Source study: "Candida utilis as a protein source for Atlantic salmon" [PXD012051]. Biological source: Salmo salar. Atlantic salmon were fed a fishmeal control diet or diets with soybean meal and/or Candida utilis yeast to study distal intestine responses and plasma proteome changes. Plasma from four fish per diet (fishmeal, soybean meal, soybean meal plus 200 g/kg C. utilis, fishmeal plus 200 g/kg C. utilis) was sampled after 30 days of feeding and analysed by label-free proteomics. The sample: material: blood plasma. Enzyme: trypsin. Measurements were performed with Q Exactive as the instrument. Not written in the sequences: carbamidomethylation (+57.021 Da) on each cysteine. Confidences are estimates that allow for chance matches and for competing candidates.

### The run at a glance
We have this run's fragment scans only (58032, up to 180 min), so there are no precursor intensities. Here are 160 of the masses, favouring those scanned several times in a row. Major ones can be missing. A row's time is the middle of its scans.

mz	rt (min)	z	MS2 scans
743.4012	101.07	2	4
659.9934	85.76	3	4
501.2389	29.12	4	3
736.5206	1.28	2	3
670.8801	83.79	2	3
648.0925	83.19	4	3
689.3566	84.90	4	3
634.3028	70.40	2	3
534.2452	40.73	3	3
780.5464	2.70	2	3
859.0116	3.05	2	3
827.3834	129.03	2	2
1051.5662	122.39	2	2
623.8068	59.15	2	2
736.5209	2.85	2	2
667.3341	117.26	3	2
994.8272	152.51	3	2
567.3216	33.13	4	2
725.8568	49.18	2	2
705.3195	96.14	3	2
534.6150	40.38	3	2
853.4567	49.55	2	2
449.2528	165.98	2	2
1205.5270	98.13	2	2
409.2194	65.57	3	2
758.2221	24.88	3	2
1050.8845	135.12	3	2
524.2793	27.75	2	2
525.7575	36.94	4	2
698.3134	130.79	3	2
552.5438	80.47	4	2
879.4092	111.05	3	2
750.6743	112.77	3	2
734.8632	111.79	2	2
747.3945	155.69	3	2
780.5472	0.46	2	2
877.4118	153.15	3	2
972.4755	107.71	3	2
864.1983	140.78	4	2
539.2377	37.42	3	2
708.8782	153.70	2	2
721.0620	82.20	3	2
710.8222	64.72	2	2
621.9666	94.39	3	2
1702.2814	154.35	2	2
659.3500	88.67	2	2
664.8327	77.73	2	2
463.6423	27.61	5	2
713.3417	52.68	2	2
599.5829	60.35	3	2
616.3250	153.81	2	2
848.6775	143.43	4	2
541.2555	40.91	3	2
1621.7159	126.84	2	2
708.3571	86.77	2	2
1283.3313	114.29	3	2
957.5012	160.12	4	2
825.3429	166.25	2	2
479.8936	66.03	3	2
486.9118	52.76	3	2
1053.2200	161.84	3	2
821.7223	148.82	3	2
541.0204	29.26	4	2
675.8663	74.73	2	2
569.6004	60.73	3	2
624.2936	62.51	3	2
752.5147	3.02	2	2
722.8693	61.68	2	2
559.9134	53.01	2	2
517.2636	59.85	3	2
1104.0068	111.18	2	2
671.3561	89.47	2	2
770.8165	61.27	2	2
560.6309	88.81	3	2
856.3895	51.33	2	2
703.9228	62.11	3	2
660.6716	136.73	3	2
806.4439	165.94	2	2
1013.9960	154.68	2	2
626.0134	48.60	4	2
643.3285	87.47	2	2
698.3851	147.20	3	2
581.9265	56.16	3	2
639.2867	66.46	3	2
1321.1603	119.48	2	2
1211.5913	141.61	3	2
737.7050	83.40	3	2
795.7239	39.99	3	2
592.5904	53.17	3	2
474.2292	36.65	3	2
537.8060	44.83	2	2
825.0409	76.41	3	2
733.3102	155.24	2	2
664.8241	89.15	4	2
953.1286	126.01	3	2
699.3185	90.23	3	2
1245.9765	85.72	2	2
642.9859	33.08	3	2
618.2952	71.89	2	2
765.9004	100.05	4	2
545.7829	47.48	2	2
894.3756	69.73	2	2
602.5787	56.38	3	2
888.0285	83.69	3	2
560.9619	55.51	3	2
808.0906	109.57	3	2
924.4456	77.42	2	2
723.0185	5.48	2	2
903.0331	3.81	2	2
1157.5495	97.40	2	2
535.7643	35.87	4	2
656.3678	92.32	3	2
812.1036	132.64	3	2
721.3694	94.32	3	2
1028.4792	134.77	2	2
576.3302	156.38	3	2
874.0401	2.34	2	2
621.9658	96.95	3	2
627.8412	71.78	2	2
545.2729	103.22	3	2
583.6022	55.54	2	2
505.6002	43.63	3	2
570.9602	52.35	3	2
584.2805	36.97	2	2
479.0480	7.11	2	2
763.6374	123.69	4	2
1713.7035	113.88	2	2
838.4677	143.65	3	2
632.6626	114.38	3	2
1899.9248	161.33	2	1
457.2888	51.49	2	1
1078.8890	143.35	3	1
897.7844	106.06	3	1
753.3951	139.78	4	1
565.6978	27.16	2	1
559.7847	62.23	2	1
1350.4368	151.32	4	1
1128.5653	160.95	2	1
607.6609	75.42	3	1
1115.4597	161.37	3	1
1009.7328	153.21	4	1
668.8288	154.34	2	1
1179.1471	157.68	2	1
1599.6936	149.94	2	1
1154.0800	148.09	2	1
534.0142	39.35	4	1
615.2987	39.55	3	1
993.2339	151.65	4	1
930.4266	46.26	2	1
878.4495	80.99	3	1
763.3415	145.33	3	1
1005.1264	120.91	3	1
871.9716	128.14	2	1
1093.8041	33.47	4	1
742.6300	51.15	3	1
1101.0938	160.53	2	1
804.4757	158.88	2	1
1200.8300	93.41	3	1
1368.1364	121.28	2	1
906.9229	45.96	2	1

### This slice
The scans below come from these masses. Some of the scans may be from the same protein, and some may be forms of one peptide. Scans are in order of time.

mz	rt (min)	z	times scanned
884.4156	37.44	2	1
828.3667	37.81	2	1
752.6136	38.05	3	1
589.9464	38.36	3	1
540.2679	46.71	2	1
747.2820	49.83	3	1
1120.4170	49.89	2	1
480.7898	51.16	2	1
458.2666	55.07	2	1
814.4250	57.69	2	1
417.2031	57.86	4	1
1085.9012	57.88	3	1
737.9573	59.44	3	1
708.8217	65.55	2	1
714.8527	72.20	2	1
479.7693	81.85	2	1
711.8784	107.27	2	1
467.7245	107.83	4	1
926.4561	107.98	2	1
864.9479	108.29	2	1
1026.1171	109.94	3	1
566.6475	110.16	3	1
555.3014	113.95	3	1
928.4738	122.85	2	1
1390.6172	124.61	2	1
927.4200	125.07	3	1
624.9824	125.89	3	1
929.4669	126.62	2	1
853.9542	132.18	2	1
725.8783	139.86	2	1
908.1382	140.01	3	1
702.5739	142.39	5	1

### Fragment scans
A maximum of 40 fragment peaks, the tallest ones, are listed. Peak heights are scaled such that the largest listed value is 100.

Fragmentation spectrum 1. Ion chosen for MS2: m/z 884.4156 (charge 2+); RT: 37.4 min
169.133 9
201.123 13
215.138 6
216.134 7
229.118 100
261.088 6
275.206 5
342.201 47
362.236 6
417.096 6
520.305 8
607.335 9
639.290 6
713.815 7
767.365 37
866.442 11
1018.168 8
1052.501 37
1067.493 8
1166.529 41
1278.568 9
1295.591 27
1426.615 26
Ions assigned: a2 = 201.123; int(SK) = 216.134; b2 = 229.118; int(ME) = 261.088; y2 = 275.206; b3 = 342.201; y3 = 362.236; y5 = 520.305; y6 = 607.335; y12-H2O^2 = 639.290; y13^2 = 713.815; y7 = 767.365; y8 = 866.442; y10 = 1052.501; y11 = 1166.529; y12-NH3 = 1278.568; y12 = 1295.591; y13 = 1426.615
Proposed sequence: VELMENGEVCSSASKK
Confidence in the match: confident

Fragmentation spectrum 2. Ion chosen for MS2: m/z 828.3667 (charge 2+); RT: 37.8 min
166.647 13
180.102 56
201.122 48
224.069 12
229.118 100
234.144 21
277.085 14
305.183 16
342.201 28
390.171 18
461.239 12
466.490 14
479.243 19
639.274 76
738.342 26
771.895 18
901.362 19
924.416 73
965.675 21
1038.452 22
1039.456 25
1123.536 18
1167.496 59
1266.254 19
Ions assigned: a2 = 201.122; b2 = 229.118; y2 = 234.144; int(M[+15.9949]E) = 277.085; y3 = 305.183; b3 = 342.201; int(ELM[+15.9949]) = 390.171; y5-H2O = 461.239; y5 = 479.243; y6 = 639.274; y7 = 738.342; b8-NH3 = 901.362; y9 = 924.416; y10 = 1038.452; y10 isotope = 1039.456; y11 = 1167.496
Proposed sequence: VELM[+15.9949]ENGEVCSSASK
Confidence in the match: confident

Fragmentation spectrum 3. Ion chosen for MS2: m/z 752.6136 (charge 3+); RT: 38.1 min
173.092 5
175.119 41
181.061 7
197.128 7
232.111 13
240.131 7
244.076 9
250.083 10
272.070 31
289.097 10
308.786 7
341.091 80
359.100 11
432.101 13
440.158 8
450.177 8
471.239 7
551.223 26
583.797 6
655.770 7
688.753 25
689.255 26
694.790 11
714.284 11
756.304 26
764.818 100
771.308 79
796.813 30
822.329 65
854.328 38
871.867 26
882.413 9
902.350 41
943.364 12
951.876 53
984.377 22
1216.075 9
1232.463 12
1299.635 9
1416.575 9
Ions assigned: y1 = 175.119; b2-H2O = 272.070; b3-H2O = 432.101; y3 = 450.177; y4 = 551.223; y11^2 = 694.790; y5 = 714.284; y13-CH4SO^2 = 764.818; y6 = 771.308; y13^2 = 796.813; y14-CH4SO^2 = 822.329; y14^2 = 854.328; y7 = 902.350; y10 = 1232.463
Proposed sequence: ECCVDGM[+15.9949]RDNTMGYTCDR
Confidence in the match: confident

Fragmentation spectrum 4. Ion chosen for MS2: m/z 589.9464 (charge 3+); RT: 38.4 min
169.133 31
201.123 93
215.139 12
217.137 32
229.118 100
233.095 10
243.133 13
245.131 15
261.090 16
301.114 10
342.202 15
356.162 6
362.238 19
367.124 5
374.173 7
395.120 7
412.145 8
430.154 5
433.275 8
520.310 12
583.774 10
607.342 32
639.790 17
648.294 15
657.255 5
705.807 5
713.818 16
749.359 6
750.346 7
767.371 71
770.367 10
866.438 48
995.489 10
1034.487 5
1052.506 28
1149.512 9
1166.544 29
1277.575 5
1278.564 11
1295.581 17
The same neutral mass as scan 1, in a different charge state. The peaks in common include scan 1's y5, y6, y7, y8, y10, y11, y12 and y13^2.
Ions assigned: a2 = 201.123; int(EL-CO) = 215.139; int(LM-CO) = 217.137; b2 = 229.118; int(ME-CO) = 233.095; int(EL) = 243.133; int(LM) = 245.131; int(ME) = 261.090; int(ENG) = 301.114; b3 = 342.202; int(ELM-H2O) = 356.162; y3 = 362.238; int(ELM) = 374.173; int(ENGE) = 430.154; y4 = 433.275; y5 = 520.310; y11^2 = 583.774; y6 = 607.342; y12-NH3^2 = 639.790; y12^2 = 648.294; y13^2 = 713.818; y7-H2O = 749.359; y7-NH3 = 750.346; y7 = 767.371; y14^2 = 770.367; y8 = 866.438; y9 = 995.489; y10-H2O = 1034.487; y10 = 1052.506; y11-NH3 = 1149.512; y11 = 1166.544; y12-H2O = 1277.575; y12-NH3 = 1278.564; y12 = 1295.581
Proposed sequence: VELMENGEVCSSASKK
Confidence in the match: confident

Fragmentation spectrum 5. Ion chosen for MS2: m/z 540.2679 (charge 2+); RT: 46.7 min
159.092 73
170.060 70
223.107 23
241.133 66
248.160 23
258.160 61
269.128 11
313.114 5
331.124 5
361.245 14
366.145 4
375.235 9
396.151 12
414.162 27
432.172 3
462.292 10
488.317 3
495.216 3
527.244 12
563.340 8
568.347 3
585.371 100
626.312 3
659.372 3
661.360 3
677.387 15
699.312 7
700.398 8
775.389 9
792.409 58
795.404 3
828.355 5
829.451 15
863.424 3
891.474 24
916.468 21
Ions assigned: a2 = 223.107; y3 = 375.235; y4 = 488.317; y5-NH3 = 568.347; y5 = 585.371; y6 = 700.398; y7 = 829.451; y8 = 916.468
Proposed sequence: YSEDPITVR
Confidence in the match: fairly confident

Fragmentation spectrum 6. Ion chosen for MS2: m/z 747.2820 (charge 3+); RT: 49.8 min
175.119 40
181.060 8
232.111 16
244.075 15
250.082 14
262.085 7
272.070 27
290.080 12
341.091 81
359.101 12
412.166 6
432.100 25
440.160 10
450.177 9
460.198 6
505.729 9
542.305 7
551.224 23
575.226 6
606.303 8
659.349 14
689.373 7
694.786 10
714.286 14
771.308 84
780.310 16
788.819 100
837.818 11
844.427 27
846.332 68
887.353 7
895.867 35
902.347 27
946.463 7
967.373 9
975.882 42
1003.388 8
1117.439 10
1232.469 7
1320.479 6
Compared with scan 3, the neutral mass is about 15.99 Da lighter. Recurring here: that scan's y1, y3, y4, y5, y6, y7, y10 and y11^2. Moved by the same mass, divided by the ion's charge: that scan's y13^2 to 788.819, y14^2 to 846.332.
Ions assigned: y1 = 175.119; a2 = 262.085; b2-H2O = 272.070; b2 = 290.080; b3-H2O = 432.100; y3 = 450.177; int(DGMR) = 460.198; y4 = 551.224; y11^2 = 694.786; y5 = 714.286; y6 = 771.308; y13-NH3^2 = 780.310; y13^2 = 788.819; y14-NH3^2 = 837.818; y14^2 = 846.332; y15-NH3^2 = 887.353; y15^2 = 895.867; y7 = 902.347; y16-NH3^2 = 967.373; y16^2 = 975.882; y8 = 1003.388; y9 = 1117.439; y10 = 1232.469; b11-H2O = 1320.479
Proposed sequence: ECCVDGMRDNTMGYTCDR
Confidence in the match: confident

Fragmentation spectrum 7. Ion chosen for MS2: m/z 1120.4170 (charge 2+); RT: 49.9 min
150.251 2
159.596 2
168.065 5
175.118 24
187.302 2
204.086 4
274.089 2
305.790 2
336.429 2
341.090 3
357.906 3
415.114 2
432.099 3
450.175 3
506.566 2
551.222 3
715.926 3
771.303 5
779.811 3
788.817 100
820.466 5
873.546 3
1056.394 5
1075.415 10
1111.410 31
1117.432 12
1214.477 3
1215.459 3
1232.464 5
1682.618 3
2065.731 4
Same neutral mass as scan 6, in a different charge state and at about the same time. The peaks in common include that scan's y1, y3, y4, y6, y9, y10 and y13^2.
Ions assigned: y1 = 175.118; b3-H2O = 432.099; y3 = 450.175; y4 = 551.222; y6 = 771.303; y13-H2O^2 = 779.811; y13^2 = 788.817; precursor-H2O^2 = 1111.410; y9 = 1117.432; y10 = 1232.464
Proposed sequence: ECCVDGMRDNTMGYTCDR
Confidence in the match: fairly confident

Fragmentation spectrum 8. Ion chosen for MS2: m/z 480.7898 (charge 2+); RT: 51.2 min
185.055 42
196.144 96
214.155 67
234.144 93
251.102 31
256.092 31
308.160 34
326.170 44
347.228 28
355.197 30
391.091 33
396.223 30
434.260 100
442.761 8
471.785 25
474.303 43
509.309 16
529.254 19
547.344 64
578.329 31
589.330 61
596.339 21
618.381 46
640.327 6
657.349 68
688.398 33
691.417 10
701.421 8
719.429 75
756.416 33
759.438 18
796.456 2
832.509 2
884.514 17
Ions assigned: a2 = 214.155; y2 = 234.144; b3-NH3 = 326.170; y3 = 347.228; b4-H2O = 396.223; y4 = 434.260; precursor-H2O^2 = 471.785; b5-H2O = 509.309; y5 = 547.344; b6-H2O = 596.339; y6 = 618.381; y7-H2O = 701.421; y7 = 719.429; b8-H2O = 796.456; y8 = 832.509
Proposed sequence: QITAISLSK
Confidence in the match: confident

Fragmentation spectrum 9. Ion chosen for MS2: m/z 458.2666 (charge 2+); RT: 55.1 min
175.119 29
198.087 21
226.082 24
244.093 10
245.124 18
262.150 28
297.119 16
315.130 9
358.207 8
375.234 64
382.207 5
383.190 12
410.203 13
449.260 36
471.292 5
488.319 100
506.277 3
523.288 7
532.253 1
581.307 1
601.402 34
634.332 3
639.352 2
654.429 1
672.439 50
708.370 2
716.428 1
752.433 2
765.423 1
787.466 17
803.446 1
Ions assigned: y1 = 175.119; b2-H2O = 226.082; b2 = 244.093; y2-NH3 = 245.124; y2 = 262.150; b3-H2O = 297.119; b3 = 315.130; y3-NH3 = 358.207; y3 = 375.234; b4-H2O = 410.203; precursor-H2O^2 = 449.260; y4-NH3 = 471.292; y4 = 488.319; b5-H2O = 523.288; y5 = 601.402; y6-H2O = 654.429; y6 = 672.439; y7 = 787.466
Proposed sequence: QDALLLSR
Confidence in the match: confident

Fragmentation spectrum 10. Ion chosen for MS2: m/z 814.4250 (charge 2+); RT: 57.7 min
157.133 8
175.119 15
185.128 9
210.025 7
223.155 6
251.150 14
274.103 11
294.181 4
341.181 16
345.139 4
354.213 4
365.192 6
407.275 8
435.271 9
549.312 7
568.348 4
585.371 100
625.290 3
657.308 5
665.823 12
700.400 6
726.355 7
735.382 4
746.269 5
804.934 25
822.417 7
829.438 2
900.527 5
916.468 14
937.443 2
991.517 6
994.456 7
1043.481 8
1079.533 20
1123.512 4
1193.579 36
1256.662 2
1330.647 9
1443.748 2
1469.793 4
Relative to scan 5, this peptide measures about 548.31 Da heavier. Shared peaks include that scan's y5, y6, y7 and y8.
Ions assigned: a2 = 157.133; y1 = 175.119; b2 = 185.128; int(LH-CO) = 223.155; int(LH) = 251.150; int(LHN) = 365.192; a4 = 407.275; b4 = 435.271; b5 = 549.312; y5-NH3 = 568.348; y5 = 585.371; y11-NH3^2 = 657.308; y11^2 = 665.823; y6 = 700.400; y7 = 829.438; y8 = 916.468; b9 = 1043.481; y9 = 1079.533; b10-NH3 = 1123.512; y10 = 1193.579; y11 = 1330.647
Proposed sequence: AILHNYSEDPITVR
Confidence in the match: confident

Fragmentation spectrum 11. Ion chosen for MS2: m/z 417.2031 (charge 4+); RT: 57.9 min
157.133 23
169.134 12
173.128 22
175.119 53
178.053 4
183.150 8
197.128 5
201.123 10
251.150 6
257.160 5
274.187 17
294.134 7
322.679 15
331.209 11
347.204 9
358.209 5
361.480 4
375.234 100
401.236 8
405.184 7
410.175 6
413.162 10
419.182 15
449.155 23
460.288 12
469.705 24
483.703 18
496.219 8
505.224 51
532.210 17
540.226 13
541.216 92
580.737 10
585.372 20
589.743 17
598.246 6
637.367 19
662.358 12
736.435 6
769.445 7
Ions assigned: none
Proposed sequence: unknown

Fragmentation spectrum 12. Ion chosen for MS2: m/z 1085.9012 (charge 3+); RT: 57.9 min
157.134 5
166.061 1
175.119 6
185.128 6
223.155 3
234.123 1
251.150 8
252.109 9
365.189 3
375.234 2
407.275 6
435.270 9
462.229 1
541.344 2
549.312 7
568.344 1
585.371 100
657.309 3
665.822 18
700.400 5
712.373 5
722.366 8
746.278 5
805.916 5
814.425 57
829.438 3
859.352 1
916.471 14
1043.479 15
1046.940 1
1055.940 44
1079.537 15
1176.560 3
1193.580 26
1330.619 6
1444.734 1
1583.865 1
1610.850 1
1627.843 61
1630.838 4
Relative to scan 10, the neutral mass is about 1627.85 Da heavier. The peaks in common include scan 10's y1, y5, y6, y7, y8, y9, y10 and y11^2.
Ions assigned: int(AI-CO) = 157.134; y1 = 175.119; int(AI) = 185.128; int(LH-CO) = 223.155; int(LH) = 251.150; int(HN) = 252.109; y3 = 375.234; int(AILH) = 435.270; y5-NH3 = 568.344; y5 = 585.371; y11-NH3^2 = 657.309; y11^2 = 665.822; y6 = 700.400; y12^2 = 722.366; y14^2 = 814.425; y7 = 829.438; y8 = 916.471; y9 = 1079.537; y10-NH3 = 1176.560; y10 = 1193.580; b14-H2O = 1610.850; y14 = 1627.843
Proposed sequence: LPYSAVRN[+0.9840]EQLEVKAILHNYSEDPITVR
Confidence in the match: tentative
Lower-ranked matches: LPYSAVRNEQ[+0.9840]LEVKAILHNYSEDPITVR - doubtful; LPYSAVRNEQLEVKAILHNYSEDPITVR selected as M+1 - doubtful

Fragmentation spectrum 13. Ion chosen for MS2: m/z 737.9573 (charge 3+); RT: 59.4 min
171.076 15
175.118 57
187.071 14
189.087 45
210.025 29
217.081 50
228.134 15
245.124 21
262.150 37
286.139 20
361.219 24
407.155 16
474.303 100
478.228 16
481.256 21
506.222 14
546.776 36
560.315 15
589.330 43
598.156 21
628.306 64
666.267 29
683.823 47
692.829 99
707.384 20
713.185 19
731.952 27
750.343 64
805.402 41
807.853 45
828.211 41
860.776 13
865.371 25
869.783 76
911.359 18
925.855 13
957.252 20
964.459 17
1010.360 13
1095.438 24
Ions assigned: y1 = 175.118; a2 = 189.087; b2 = 217.081; y2-NH3 = 245.124; y2 = 262.150; y3 = 361.219; y4 = 474.303; y8^2 = 481.256; y9^2 = 546.776; y5 = 589.330; b5 = 598.156; y10^2 = 628.306; y11-H2O^2 = 683.823; y11^2 = 692.829; b6 = 713.185; precursor-H2O^3 = 731.952; y12^2 = 750.343; y7 = 805.402; y13^2 = 807.853; b7 = 828.211; b14-H2O^2 = 860.776; y14^2 = 865.371; b14^2 = 869.783; b8 = 957.252; b17-H2O^2 = 1010.360
Proposed sequence: SEEDDDDEYMRSEDIVSR plus a sodium ion in place of a proton (+21.982 Da), site not determined
Confidence in the match: fairly confident

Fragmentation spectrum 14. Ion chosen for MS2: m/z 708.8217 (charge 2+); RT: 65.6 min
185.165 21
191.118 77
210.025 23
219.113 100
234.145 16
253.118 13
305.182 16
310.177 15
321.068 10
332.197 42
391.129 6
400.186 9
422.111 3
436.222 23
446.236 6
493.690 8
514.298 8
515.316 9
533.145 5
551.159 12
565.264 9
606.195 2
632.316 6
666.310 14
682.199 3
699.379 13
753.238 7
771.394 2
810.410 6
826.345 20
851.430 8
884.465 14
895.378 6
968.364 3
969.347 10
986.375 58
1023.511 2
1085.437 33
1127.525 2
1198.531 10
Ions assigned: a2 = 191.118; b2 = 219.113; y2 = 234.145; y3 = 305.182; int(CC) = 321.068; b3 = 332.197; int(CTE) = 391.129; y4 = 436.222; y8^2 = 493.690; int(CCTE) = 551.159; y5 = 565.264; y6 = 666.310; y7 = 826.345; y8-H2O = 968.364; y8-NH3 = 969.347; y8 = 986.375; y9 = 1085.437; y10 = 1198.531
Proposed sequence: AFLVCCTEMASK
Confidence in the match: confident

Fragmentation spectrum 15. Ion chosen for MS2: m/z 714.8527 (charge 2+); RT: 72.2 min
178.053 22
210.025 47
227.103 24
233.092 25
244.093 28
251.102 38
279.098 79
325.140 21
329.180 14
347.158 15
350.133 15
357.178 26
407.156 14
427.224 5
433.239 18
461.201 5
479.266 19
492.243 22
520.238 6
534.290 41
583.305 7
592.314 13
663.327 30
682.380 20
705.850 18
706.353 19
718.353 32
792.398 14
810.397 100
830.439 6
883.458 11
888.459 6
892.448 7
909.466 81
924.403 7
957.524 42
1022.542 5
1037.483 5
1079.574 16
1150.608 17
Ions assigned: int(DAG) = 244.093; a2 = 251.102; b2 = 279.098; b3 = 350.133; int(DAGL) = 357.178; b4 = 407.156; y4 = 433.239; a5 = 492.243; b5 = 520.238; y5 = 534.290; y6 = 663.327; precursor-H2O^2 = 705.850; precursor-H2O^2 isotope = 706.353; y7-H2O = 792.398; y7 = 810.397; y8-NH3 = 892.448; y8 = 909.466; y9 = 1022.542; y10 = 1079.574; y11 = 1150.608
Proposed sequence: YDAGLVFETNTAK
Confidence in the match: confident

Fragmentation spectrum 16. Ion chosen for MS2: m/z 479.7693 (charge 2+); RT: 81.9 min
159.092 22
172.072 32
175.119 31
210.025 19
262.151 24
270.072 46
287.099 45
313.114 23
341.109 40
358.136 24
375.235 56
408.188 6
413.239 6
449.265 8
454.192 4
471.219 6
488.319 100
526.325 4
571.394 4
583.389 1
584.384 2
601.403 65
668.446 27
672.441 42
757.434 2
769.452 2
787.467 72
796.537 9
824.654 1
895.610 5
Against scan 9, this peptide measures about 43.01 Da heavier. Shared peaks include scan 9's y1, y2, y3, y4, y5, y6 and y7. Moved by the same mass: scan 9's b2 to 287.099, b3 to 358.136.
Ions assigned: b1 = 172.072; y1 = 175.119; y2 = 262.151; b2-NH3 = 270.072; b2 = 287.099; b3-NH3 = 341.109; b3 = 358.136; y3 = 375.235; int(DALL) = 413.239; b4-NH3 = 454.192; b4 = 471.219; y4 = 488.319; y5-H2O = 583.389; y5 = 601.403; y6 = 672.441; y7-H2O = 769.452; y7 = 787.467
Proposed sequence: [+43.0058]-QDALLLSR
Confidence in the match: fairly confident

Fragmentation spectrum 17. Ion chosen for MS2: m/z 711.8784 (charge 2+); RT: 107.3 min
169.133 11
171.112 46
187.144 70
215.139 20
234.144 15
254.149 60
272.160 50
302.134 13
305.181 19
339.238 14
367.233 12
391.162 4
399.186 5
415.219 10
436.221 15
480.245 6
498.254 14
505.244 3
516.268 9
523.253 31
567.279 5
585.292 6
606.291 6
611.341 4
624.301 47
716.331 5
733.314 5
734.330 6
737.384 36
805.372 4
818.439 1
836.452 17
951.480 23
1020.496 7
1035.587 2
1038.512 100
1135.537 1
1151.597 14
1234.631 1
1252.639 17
Ions assigned: b2 = 171.112; int(TI-CO) = 187.144; int(TI) = 215.139; y2 = 234.144; b3-H2O = 254.149; b3 = 272.160; int(SDV) = 302.134; y3 = 305.181; b4-H2O = 367.233; int(TSMA) = 391.162; int(ISDV) = 415.219; y4 = 436.221; y5-H2O = 505.244; y5 = 523.253; y6-H2O = 606.291; y6 = 624.301; y7 = 737.384; y8-H2O = 818.439; y8 = 836.452; y9 = 951.480; y10-H2O = 1020.496; y10 = 1038.512; y11 = 1151.597; y12-H2O = 1234.631; y12 = 1252.639
Proposed sequence: AVTISDVITSMASK
Confidence in the match: confident

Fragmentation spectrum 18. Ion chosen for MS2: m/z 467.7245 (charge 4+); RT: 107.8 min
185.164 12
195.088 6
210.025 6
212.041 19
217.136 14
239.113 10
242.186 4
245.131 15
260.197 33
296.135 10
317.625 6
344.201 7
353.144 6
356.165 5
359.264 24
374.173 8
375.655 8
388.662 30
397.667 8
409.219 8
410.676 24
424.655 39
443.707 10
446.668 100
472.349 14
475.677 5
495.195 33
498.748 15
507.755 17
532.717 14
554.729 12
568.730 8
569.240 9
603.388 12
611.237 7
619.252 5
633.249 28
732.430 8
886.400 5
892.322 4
Ions assigned: int(HG) = 195.088; int(MI-CO) = 217.136; b2 = 239.113; y2-H2O = 242.186; int(MI) = 245.131; y2 = 260.197; b3 = 296.135; int(MIV) = 344.201; y3 = 359.264; int(PFE) = 374.173; b4 = 409.219; b8^2 = 446.668; y4 = 472.349; b9^2 = 495.195; b10^2 = 568.730; y5 = 603.388; b11^2 = 633.249; y6 = 732.430; b8 = 892.322
Proposed sequence: THGICVADPFEMIVLK with a calcium ion in place of two protons (+37.947 Da); the site is not settled
Confidence in the match: fairly confident

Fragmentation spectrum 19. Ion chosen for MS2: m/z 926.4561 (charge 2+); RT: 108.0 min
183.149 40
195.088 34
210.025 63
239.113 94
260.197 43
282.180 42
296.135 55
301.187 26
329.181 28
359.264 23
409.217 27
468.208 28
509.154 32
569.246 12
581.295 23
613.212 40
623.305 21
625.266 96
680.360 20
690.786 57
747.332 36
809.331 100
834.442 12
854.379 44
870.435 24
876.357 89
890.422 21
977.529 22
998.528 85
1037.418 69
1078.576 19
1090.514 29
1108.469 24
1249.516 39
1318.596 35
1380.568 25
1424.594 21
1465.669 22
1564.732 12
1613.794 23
Against scan 18, the neutral mass is about 15.97 Da lighter. Shared peaks include that scan's b2, b3, b4, y2 and y3. Moved by the same mass, divided by the ion's charge: that scan's b11^2 to 625.266.
Ions assigned: int(HG) = 195.088; b2 = 239.113; y2 = 260.197; b3 = 296.135; y3 = 359.264; b4 = 409.217; b5 = 569.246; b11^2 = 625.266; b12^2 = 690.786; b13^2 = 747.332; b8 = 854.379; y8 = 998.528; b11 = 1249.516; b12 = 1380.568; y14 = 1613.794
Proposed sequence: THGICVADPFEMIVLK plus a sodium ion in place of a proton (+21.982 Da), site not determined
Confidence in the match: fairly confident

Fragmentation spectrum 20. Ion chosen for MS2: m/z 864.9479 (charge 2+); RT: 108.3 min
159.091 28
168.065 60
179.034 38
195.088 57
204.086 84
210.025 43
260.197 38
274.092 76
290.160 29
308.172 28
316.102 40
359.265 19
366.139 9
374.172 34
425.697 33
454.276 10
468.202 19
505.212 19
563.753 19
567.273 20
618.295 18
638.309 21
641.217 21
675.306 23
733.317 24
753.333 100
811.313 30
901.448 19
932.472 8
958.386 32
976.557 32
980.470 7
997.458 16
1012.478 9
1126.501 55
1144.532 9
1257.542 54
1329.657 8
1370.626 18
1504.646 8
Compared with scan 19, the neutral mass is about 123.02 Da lighter. Shared peaks include scan 19's y2 and y3. Shifted by that mass, divided by the ion's charge: scan 19's b11 to 1126.501 (b10 here), b11^2 to 563.753 (b10^2 here), b12 to 1257.542 (b11 here).
Ions assigned: b2 = 195.088; y2 = 260.197; b3-H2O = 290.160; b3 = 308.172; y3 = 359.265; int(PFE) = 374.172; b8^2 = 425.697; b4 = 468.202; int(PFEM) = 505.212; b10^2 = 563.753; b5 = 567.273; int(PFEMI) = 618.295; b6 = 638.309; b7 = 753.333; y8 = 976.557; b9 = 997.458; b10 = 1126.501; b11 = 1257.542; b12 = 1370.626
Proposed sequence: HGICVADPFEMIVLK
Confidence in the match: confident

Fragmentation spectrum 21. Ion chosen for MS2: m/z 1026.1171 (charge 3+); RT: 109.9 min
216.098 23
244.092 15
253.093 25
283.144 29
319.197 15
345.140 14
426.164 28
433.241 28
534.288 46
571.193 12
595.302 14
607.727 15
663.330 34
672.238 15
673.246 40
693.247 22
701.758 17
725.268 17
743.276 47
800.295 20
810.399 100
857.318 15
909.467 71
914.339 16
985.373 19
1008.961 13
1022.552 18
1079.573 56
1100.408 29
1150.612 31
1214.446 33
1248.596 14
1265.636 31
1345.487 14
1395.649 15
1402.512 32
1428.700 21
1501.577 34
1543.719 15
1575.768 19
Compared with scan 15, the neutral mass is about 1647.64 Da heavier. The peaks in common include that scan's y4, y5, y6, y7, y8, y9, y10 and y11.
Ions assigned: int(TN) = 216.098; int(GAD) = 244.092; b2 = 253.093; y3 = 319.197; int(ETN) = 345.140; int(FYD) = 426.164; y4 = 433.241; y5 = 534.288; b5 = 571.193; b13^2 = 607.727; y6 = 663.330; b6 = 672.238; b14^2 = 673.246; b15-NH3^2 = 693.247; b15^2 = 701.758; b7-H2O = 725.268; b7 = 743.276; b8 = 800.295; y7 = 810.399; b9 = 857.318; y8 = 909.467; b10 = 914.339; b11 = 985.373; y9 = 1022.552; y10 = 1079.573; b12 = 1100.408; y11 = 1150.612; b13 = 1214.446; y12 = 1265.636; b14 = 1345.487; b15 = 1402.512; y13 = 1428.700; b16 = 1501.577; y14 = 1575.768
Proposed sequence: HDTGCTAGGGADNMGVFYDAGLVFETNTAK
Confidence in the match: confident

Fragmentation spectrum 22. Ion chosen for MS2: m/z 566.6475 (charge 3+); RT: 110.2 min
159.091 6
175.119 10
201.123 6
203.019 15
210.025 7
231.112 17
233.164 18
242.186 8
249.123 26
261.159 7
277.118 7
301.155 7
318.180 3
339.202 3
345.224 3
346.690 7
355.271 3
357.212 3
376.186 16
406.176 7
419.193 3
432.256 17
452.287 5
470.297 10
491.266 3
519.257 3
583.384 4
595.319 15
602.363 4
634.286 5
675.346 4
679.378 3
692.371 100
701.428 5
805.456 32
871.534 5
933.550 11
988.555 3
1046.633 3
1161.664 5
Ions assigned: y1 = 175.119; int(FI-CO) = 233.164; int(LK) = 242.186; a2 = 249.123; int(FI) = 261.159; b2 = 277.118; y3 = 345.224; y6^2 = 346.690; int(LKL) = 355.271; int(DLK) = 357.212; int(FID) = 376.186; b3-H2O = 406.176; int(PYSA) = 419.193; y4 = 432.256; int(IDLK) = 470.297; b4-H2O = 519.257; y5 = 595.319; b5-H2O = 634.286; y6-NH3 = 675.346; y6 = 692.371; y7 = 805.456; y8 = 933.550; b8-H2O = 988.555; y9 = 1046.633; y10 = 1161.664
Proposed sequence: EFFIDLKLPYSAVR
Confidence in the match: confident

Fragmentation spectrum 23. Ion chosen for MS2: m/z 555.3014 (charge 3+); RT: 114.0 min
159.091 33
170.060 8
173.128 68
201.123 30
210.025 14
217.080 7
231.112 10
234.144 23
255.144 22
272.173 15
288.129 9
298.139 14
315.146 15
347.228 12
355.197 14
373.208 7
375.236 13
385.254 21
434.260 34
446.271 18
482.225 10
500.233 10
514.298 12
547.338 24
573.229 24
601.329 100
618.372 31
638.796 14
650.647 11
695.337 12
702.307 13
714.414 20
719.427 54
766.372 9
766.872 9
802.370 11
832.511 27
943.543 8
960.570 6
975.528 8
Against scan 8, the neutral mass is about 703.32 Da heavier. Recurring here: that scan's y2, y3, y4, y5, y7 and y8.
Ions assigned: imm W = 159.091; y2 = 234.144; b3-H2O = 298.139; y3 = 347.228; int(TAIS) = 373.208; y4 = 434.260; b5-H2O = 500.233; y5 = 547.338; y7 = 719.427; y8 = 832.511; y9-NH3 = 943.543; y9 = 960.570
Proposed sequence: DSITTWQITAISLSK
Confidence in the match: confident

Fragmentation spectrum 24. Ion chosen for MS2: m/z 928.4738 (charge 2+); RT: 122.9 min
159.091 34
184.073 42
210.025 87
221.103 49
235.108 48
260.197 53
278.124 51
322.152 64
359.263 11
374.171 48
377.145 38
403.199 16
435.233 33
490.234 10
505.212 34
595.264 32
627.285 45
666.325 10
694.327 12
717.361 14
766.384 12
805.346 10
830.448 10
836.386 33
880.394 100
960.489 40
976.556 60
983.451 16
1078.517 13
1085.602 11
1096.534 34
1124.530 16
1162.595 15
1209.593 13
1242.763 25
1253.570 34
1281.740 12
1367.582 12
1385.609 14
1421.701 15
Compared with scan 19, this peptide measures about 4.04 Da heavier. Shared peaks include that scan's y2 and y3. Moved by the same mass, divided by the ion's charge: that scan's b11 to 1253.570, b11^2 to 627.285.
Ions assigned: y2 = 260.197; b3 = 322.152; y3 = 359.263; int(PFE) = 374.171; b4 = 435.233; int(PFEM) = 505.212; b5 = 595.264; b11^2 = 627.285; b6 = 694.327; int(PFEMIV) = 717.361; b8 = 880.394; y8 = 976.556; b10 = 1124.530; y10 = 1162.595; b11 = 1253.570; y12 = 1421.701
Proposed sequence: [+26.0157]-THGICVADPFEMIVLK
Confidence in the match: leaning

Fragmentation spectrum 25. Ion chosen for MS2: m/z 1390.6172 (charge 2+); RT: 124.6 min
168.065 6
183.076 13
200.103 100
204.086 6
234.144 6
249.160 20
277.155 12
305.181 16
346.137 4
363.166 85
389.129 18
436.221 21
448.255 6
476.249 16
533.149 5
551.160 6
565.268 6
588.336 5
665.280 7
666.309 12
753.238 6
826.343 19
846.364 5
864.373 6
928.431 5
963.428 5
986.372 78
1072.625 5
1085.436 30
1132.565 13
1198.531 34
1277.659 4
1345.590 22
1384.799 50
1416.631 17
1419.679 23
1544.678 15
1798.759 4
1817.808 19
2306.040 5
Compared with scan 14, the neutral mass is about 1363.59 Da heavier. The peaks in common include that scan's y3, y4, y5, y6, y7, y8, y9 and y10.
Ions assigned: b2-NH3 = 183.076; b2 = 200.103; y2 = 234.144; int(YI-CO) = 249.160; int(YI) = 277.155; y3 = 305.181; b3-NH3 = 346.137; b3 = 363.166; int(TDGD) = 389.129; y4 = 436.221; a4 = 448.255; b4 = 476.249; int(CCTE) = 551.160; y5 = 565.268; y6 = 666.309; y7 = 826.343; b8-H2O = 846.364; b8 = 864.373; y8 = 986.372; y9 = 1085.436; y10 = 1198.531; y11 = 1345.590; y12 = 1416.631; y13 = 1544.678; y15 = 1817.808
Proposed sequence: AQYITDGDVCIQAFLVCCTEMASK
Confidence in the match: confident

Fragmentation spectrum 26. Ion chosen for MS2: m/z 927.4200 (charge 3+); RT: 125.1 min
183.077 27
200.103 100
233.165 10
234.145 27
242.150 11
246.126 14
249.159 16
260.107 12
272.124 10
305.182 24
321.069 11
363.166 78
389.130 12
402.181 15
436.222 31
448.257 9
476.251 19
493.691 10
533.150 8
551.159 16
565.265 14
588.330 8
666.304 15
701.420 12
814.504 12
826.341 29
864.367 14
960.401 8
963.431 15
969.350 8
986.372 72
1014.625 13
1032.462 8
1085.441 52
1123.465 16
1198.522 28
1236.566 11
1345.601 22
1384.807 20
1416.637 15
Same neutral mass as scan 25, in a different charge state and at about the same time. Shared peaks include scan 25's y4, y5, y7, y8, y9, y10, y11 and y12.
Ions assigned: b2-NH3 = 183.077; b2 = 200.103; y2 = 234.145; int(IQ) = 242.150; int(VC) = 260.107; int(GDV) = 272.124; y3 = 305.182; int(CC) = 321.069; b3 = 363.166; int(TDGD) = 389.130; int(CIQ) = 402.181; y4 = 436.222; a4 = 448.257; b4 = 476.251; y8^2 = 493.691; int(CCTE) = 551.159; y5 = 565.265; y7 = 826.341; b8 = 864.367; y8-NH3 = 969.350; y8 = 986.372; y9 = 1085.441; b10 = 1123.465; y10 = 1198.522; b11 = 1236.566; y11 = 1345.601; y12 = 1416.637
Proposed sequence: AQYITDGDVCIQAFLVCCTEMASK
Confidence in the match: confident

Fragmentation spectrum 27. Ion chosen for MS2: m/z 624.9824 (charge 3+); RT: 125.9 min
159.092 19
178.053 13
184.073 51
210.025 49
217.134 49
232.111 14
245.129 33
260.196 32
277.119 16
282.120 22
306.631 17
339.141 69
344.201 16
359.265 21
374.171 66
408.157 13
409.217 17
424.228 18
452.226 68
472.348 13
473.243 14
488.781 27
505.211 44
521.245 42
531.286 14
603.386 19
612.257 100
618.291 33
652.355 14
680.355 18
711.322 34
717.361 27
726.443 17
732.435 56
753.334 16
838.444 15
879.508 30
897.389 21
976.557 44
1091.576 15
Compared with scan 18, the neutral mass is about 5.06 Da heavier. Recurring here: that scan's y2, y3, y4, y5 and y6. Shifted by that mass: that scan's b8 to 897.389.
Ions assigned: int(PF-CO) = 217.134; int(PF) = 245.129; y2 = 260.196; int(FE) = 277.119; b2 = 282.120; b5^2 = 306.631; b3 = 339.141; int(MIV) = 344.201; y3 = 359.265; int(PFE) = 374.171; int(FEM) = 408.157; a4 = 424.228; b4 = 452.226; y4 = 472.348; int(EMIV) = 473.243; y8^2 = 488.781; int(PFEM) = 505.211; int(FEMI) = 521.245; y5 = 603.386; b5 = 612.257; b6 = 711.322; int(PFEMIV) = 717.361; y6 = 732.435; y7 = 879.508; b8 = 897.389; y8 = 976.557; y9 = 1091.576
Proposed sequence: [+43.0058]-THGICVADPFEMIVLK
Confidence in the match: fairly confident

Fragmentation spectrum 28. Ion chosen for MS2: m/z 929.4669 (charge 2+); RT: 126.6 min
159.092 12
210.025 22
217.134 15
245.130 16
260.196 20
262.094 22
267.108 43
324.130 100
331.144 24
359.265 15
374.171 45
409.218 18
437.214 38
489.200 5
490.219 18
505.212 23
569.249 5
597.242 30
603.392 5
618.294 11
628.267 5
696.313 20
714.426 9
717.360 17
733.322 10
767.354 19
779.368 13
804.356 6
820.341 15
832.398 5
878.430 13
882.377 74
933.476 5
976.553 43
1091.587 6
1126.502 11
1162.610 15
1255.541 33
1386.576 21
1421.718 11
Compared with scan 19, the neutral mass is about 6.02 Da heavier. Shared peaks include scan 19's y2 and y3. Moved by the same mass, divided by the ion's charge: that scan's b11 to 1255.541, b11^2 to 628.267, b12 to 1386.576.
Ions assigned: int(PF-CO) = 217.134; int(PF) = 245.130; y2 = 260.196; b2 = 267.108; b3 = 324.130; int(GIC) = 331.144; y3 = 359.265; int(PFE) = 374.171; a4 = 409.218; b4 = 437.214; int(DPFE) = 489.200; b9^2 = 490.219; int(PFEM) = 505.212; a5 = 569.249; b5 = 597.242; y5 = 603.392; int(PFEMI) = 618.294; b11^2 = 628.267; b6 = 696.313; y6-H2O = 714.426; int(PFEMIV) = 717.360; b7 = 767.354; b8 = 882.377; y8 = 976.553; y9 = 1091.587; b10 = 1126.502; y10 = 1162.610; b11 = 1255.541; b12 = 1386.576; y12 = 1421.718
Proposed sequence: [+27.9949]-THGICVADPFEMIVLK
Confidence in the match: fairly confident

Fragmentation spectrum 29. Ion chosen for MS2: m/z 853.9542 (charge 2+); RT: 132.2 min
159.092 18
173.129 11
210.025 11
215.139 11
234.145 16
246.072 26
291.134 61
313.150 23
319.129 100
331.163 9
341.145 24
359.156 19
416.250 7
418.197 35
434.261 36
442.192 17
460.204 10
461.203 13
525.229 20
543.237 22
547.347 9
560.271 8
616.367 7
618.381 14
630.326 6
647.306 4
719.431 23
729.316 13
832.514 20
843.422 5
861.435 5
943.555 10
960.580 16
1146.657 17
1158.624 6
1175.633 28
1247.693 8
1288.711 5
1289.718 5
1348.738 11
Against scan 23, this peptide measures about 43.01 Da heavier. Recurring here: scan 23's y2, y4, y5, y7, y8 and y9.
Ions assigned: imm W = 159.092; int(IT) = 215.139; y2 = 234.145; b2 = 246.072; a3 = 331.163; b3-H2O = 341.145; b3 = 359.156; y4-H2O = 416.250; y4 = 434.261; b4-H2O = 442.192; b4 = 460.204; b5-H2O = 543.237; y5 = 547.347; y6 = 618.381; y7 = 719.431; b6-H2O = 729.316; y8 = 832.514; y9-NH3 = 943.555; y9 = 960.580; y10 = 1146.657; y11 = 1247.693; y12 = 1348.738
Proposed sequence: [+43.0058]-DSITTWQITAISLSK
Confidence in the match: fairly confident

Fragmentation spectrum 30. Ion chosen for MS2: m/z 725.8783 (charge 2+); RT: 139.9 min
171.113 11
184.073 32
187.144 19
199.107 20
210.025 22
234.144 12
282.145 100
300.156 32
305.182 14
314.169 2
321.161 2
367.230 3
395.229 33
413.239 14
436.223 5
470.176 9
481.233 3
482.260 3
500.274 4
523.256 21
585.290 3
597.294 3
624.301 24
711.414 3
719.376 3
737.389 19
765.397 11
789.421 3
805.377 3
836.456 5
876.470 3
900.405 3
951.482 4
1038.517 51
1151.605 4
Compared with scan 17, the neutral mass is about 28.00 Da heavier. Recurring here: that scan's y4, y5, y6, y7, y8, y9, y10 and y11. Moved by the same mass: scan 17's b2 to 199.107, b3 to 300.156.
Ions assigned: a2 = 171.113; b2 = 199.107; y2 = 234.144; b3-H2O = 282.145; b3 = 300.156; y3 = 305.182; b4-H2O = 395.229; b4 = 413.239; y4 = 436.223; b5-H2O = 482.260; b5 = 500.274; y5 = 523.256; b6-H2O = 597.294; y6 = 624.301; y7-H2O = 719.376; y7 = 737.389; y8 = 836.456; y9 = 951.482; y10 = 1038.517; y11 = 1151.605
Proposed sequence: [+27.9949]-AVTISDVITSMASK
Confidence in the match: fairly confident

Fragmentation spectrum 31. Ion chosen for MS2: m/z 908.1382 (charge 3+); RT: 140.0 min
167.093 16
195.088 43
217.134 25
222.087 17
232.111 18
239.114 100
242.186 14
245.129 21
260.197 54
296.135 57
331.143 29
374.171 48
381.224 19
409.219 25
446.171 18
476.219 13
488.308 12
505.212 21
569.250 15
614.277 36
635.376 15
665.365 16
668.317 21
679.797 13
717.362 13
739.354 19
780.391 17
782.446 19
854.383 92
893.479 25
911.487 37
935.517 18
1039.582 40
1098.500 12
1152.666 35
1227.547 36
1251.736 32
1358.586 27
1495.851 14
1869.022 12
Compared with scan 18, this peptide measures about 854.52 Da heavier. Shared peaks include that scan's b2, b3, b4 and y2.
Ions assigned: int(HG-CO) = 167.093; int(HG) = 195.088; int(PF-CO) = 217.134; b2 = 239.114; y2-H2O = 242.186; int(PF) = 245.129; y2 = 260.197; b3 = 296.135; int(GIC) = 331.143; int(PFE) = 374.171; a4 = 381.224; b4 = 409.219; int(CVAD) = 446.171; b9^2 = 476.219; y4 = 488.308; int(PFEM) = 505.212; b5 = 569.250; b11^2 = 614.277; y5 = 635.376; b6 = 668.317; b12^2 = 679.797; int(PFEMIV) = 717.362; b7 = 739.354; y6 = 782.446; b8 = 854.383; y7-H2O = 893.479; y7 = 911.487; y8 = 1039.582; b10 = 1098.500; y9 = 1152.666; b11 = 1227.547; y10 = 1251.736; b12 = 1358.586; y12 = 1495.851; y15 = 1869.022
Proposed sequence: THGICVADPFEMIVLKEFFIDLK
Confidence in the match: confident

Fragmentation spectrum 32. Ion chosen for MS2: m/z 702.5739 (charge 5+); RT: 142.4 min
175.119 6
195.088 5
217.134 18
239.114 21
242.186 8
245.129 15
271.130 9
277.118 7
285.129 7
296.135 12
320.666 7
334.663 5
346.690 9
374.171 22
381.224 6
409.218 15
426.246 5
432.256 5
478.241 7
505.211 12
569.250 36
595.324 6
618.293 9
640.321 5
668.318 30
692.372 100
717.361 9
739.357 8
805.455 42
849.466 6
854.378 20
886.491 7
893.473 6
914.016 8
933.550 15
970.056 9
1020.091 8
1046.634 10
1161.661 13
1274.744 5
Compared with scan 31, this peptide measures about 786.44 Da heavier. Recurring here: that scan's b2, b3, b4, b5, b6, b7 and b8. Moved by the same mass: that scan's y2 to 1046.634 (y9 here), y4 to 1274.744 (y11 here).
Ions assigned: y1 = 175.119; int(HG) = 195.088; int(PF-CO) = 217.134; b2 = 239.114; int(LK) = 242.186; int(PF) = 245.129; int(FE) = 277.118; b5^2 = 285.129; b3 = 296.135; b6^2 = 334.663; y6^2 = 346.690; int(PFE) = 374.171; a4 = 381.224; b4 = 409.218; y4 = 432.256; int(PFEM) = 505.211; b5 = 569.250; y5 = 595.324; int(PFEMI) = 618.293; a6 = 640.321; b6 = 668.318; y6 = 692.372; int(PFEMIV) = 717.361; b7 = 739.357; y7 = 805.455; y14^2 = 849.466; b8 = 854.378; y8 = 933.550; y16^2 = 970.056; y9 = 1046.634; y10 = 1161.661; y11 = 1274.744
Proposed sequence: THGICVADPFEMIVLKEFFIDLKLPYSAVR
Confidence in the match: confident

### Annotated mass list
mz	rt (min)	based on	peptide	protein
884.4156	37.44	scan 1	VELMENGEVCSSASKK	Complement C3 (A0A1S3QRL5)
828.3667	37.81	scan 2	VELM[+15.9949]ENGEVCSSASK	Complement C3 (A0A1S3QRL5)
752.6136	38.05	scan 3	ECCVDGM[+15.9949]RDNTMGYTCDR	Complement C3 (A0A1S3QRL5)
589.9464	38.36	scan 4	VELMENGEVCSSASKK	Complement C3 (A0A1S3QRL5)
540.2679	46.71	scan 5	YSEDPITVR	Complement C3 (A0A1S3QRL5)
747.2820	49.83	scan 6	ECCVDGMRDNTMGYTCDR	Complement C3 (A0A1S3QRL5)
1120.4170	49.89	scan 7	ECCVDGMRDNTMGYTCDR	Complement C3 (A0A1S3QRL5)
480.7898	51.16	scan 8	QITAISLSK	Complement C3 (A0A1S3QRL5)
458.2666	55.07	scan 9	QDALLLSR	Complement C3 (A0A1S3QRL5)
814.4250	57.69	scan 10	AILHNYSEDPITVR	Complement C3 (A0A1S3QRL5)
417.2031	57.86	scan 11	not assigned	-
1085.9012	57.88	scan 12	LPYSAVRN[+0.9840]EQLEVKAILHNYSEDPITVR (uncertain)	Complement C3 (A0A1S3QRL5)
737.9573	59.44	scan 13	SEEDDDDEYMRSEDIVSR with a sodium ion in place of a proton (+21.982 Da); the site is not settled	Complement C3 (A0A1S3QRL5)
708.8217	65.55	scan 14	AFLVCCTEMASK	Complement C3 (A0A1S3QRL5)
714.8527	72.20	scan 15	YDAGLVFETNTAK	Complement C3 (A0A1S3QRL5)
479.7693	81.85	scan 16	[+43.0058]-QDALLLSR	Complement C3 (A0A1S3QRL5)
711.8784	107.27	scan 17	AVTISDVITSMASK	Complement C3 (A0A1S3QRL5)
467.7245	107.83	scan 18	THGICVADPFEMIVLK with a calcium ion in place of two protons (+37.947 Da); the site is not settled	Complement C3 (A0A1S3QRL5)
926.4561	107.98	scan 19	THGICVADPFEMIVLK, carrying a sodium ion in place of a proton (+21.982 Da) at an undetermined site	Complement C3 (A0A1S3QRL5)
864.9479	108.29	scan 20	HGICVADPFEMIVLK	Complement C3 (A0A1S3QRL5)
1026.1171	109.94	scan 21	HDTGCTAGGGADNMGVFYDAGLVFETNTAK	Complement C3 (A0A1S3QRL5)
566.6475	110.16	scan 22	EFFIDLKLPYSAVR	Complement C3 (A0A1S3QRL5)
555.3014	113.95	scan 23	DSITTWQITAISLSK	Complement C3 (A0A1S3QRL5)
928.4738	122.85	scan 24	[+26.0157]-THGICVADPFEMIVLK (uncertain)	Complement C3 (A0A1S3QRL5), if the peptide is right
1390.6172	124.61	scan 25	AQYITDGDVCIQAFLVCCTEMASK	Complement C3 (A0A1S3QRL5)
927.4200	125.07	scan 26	AQYITDGDVCIQAFLVCCTEMASK	Complement C3 (A0A1S3QRL5)
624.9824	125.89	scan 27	[+43.0058]-THGICVADPFEMIVLK	Complement C3 (A0A1S3QRL5)
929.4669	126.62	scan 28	[+27.9949]-THGICVADPFEMIVLK	Complement C3 (A0A1S3QRL5)
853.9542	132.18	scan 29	[+43.0058]-DSITTWQITAISLSK	Complement C3 (A0A1S3QRL5)
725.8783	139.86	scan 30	[+27.9949]-AVTISDVITSMASK	Complement C3 (A0A1S3QRL5)
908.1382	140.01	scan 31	THGICVADPFEMIVLKEFFIDLK	Complement C3 (A0A1S3QRL5)
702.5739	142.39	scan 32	THGICVADPFEMIVLKEFFIDLKLPYSAVR	Complement C3 (A0A1S3QRL5)

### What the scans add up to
- Scans 1, 2, 3, 4, 5, 6, 7, 8, 9, 10, 12, 13, 14, 15, 16, 17, 18, 19, 20, 21, 22, 23, 25, 26, 27, 28, 29, 30, 31 and 32: 20 peptides of Complement C3 (LOC106595495, A0A1S3QRL5). These scans cover residues 624-653, 672-685, 692-709, 711-734, 740-765 and 802-883 of its 1664 residues. Scan 24 may belong here too.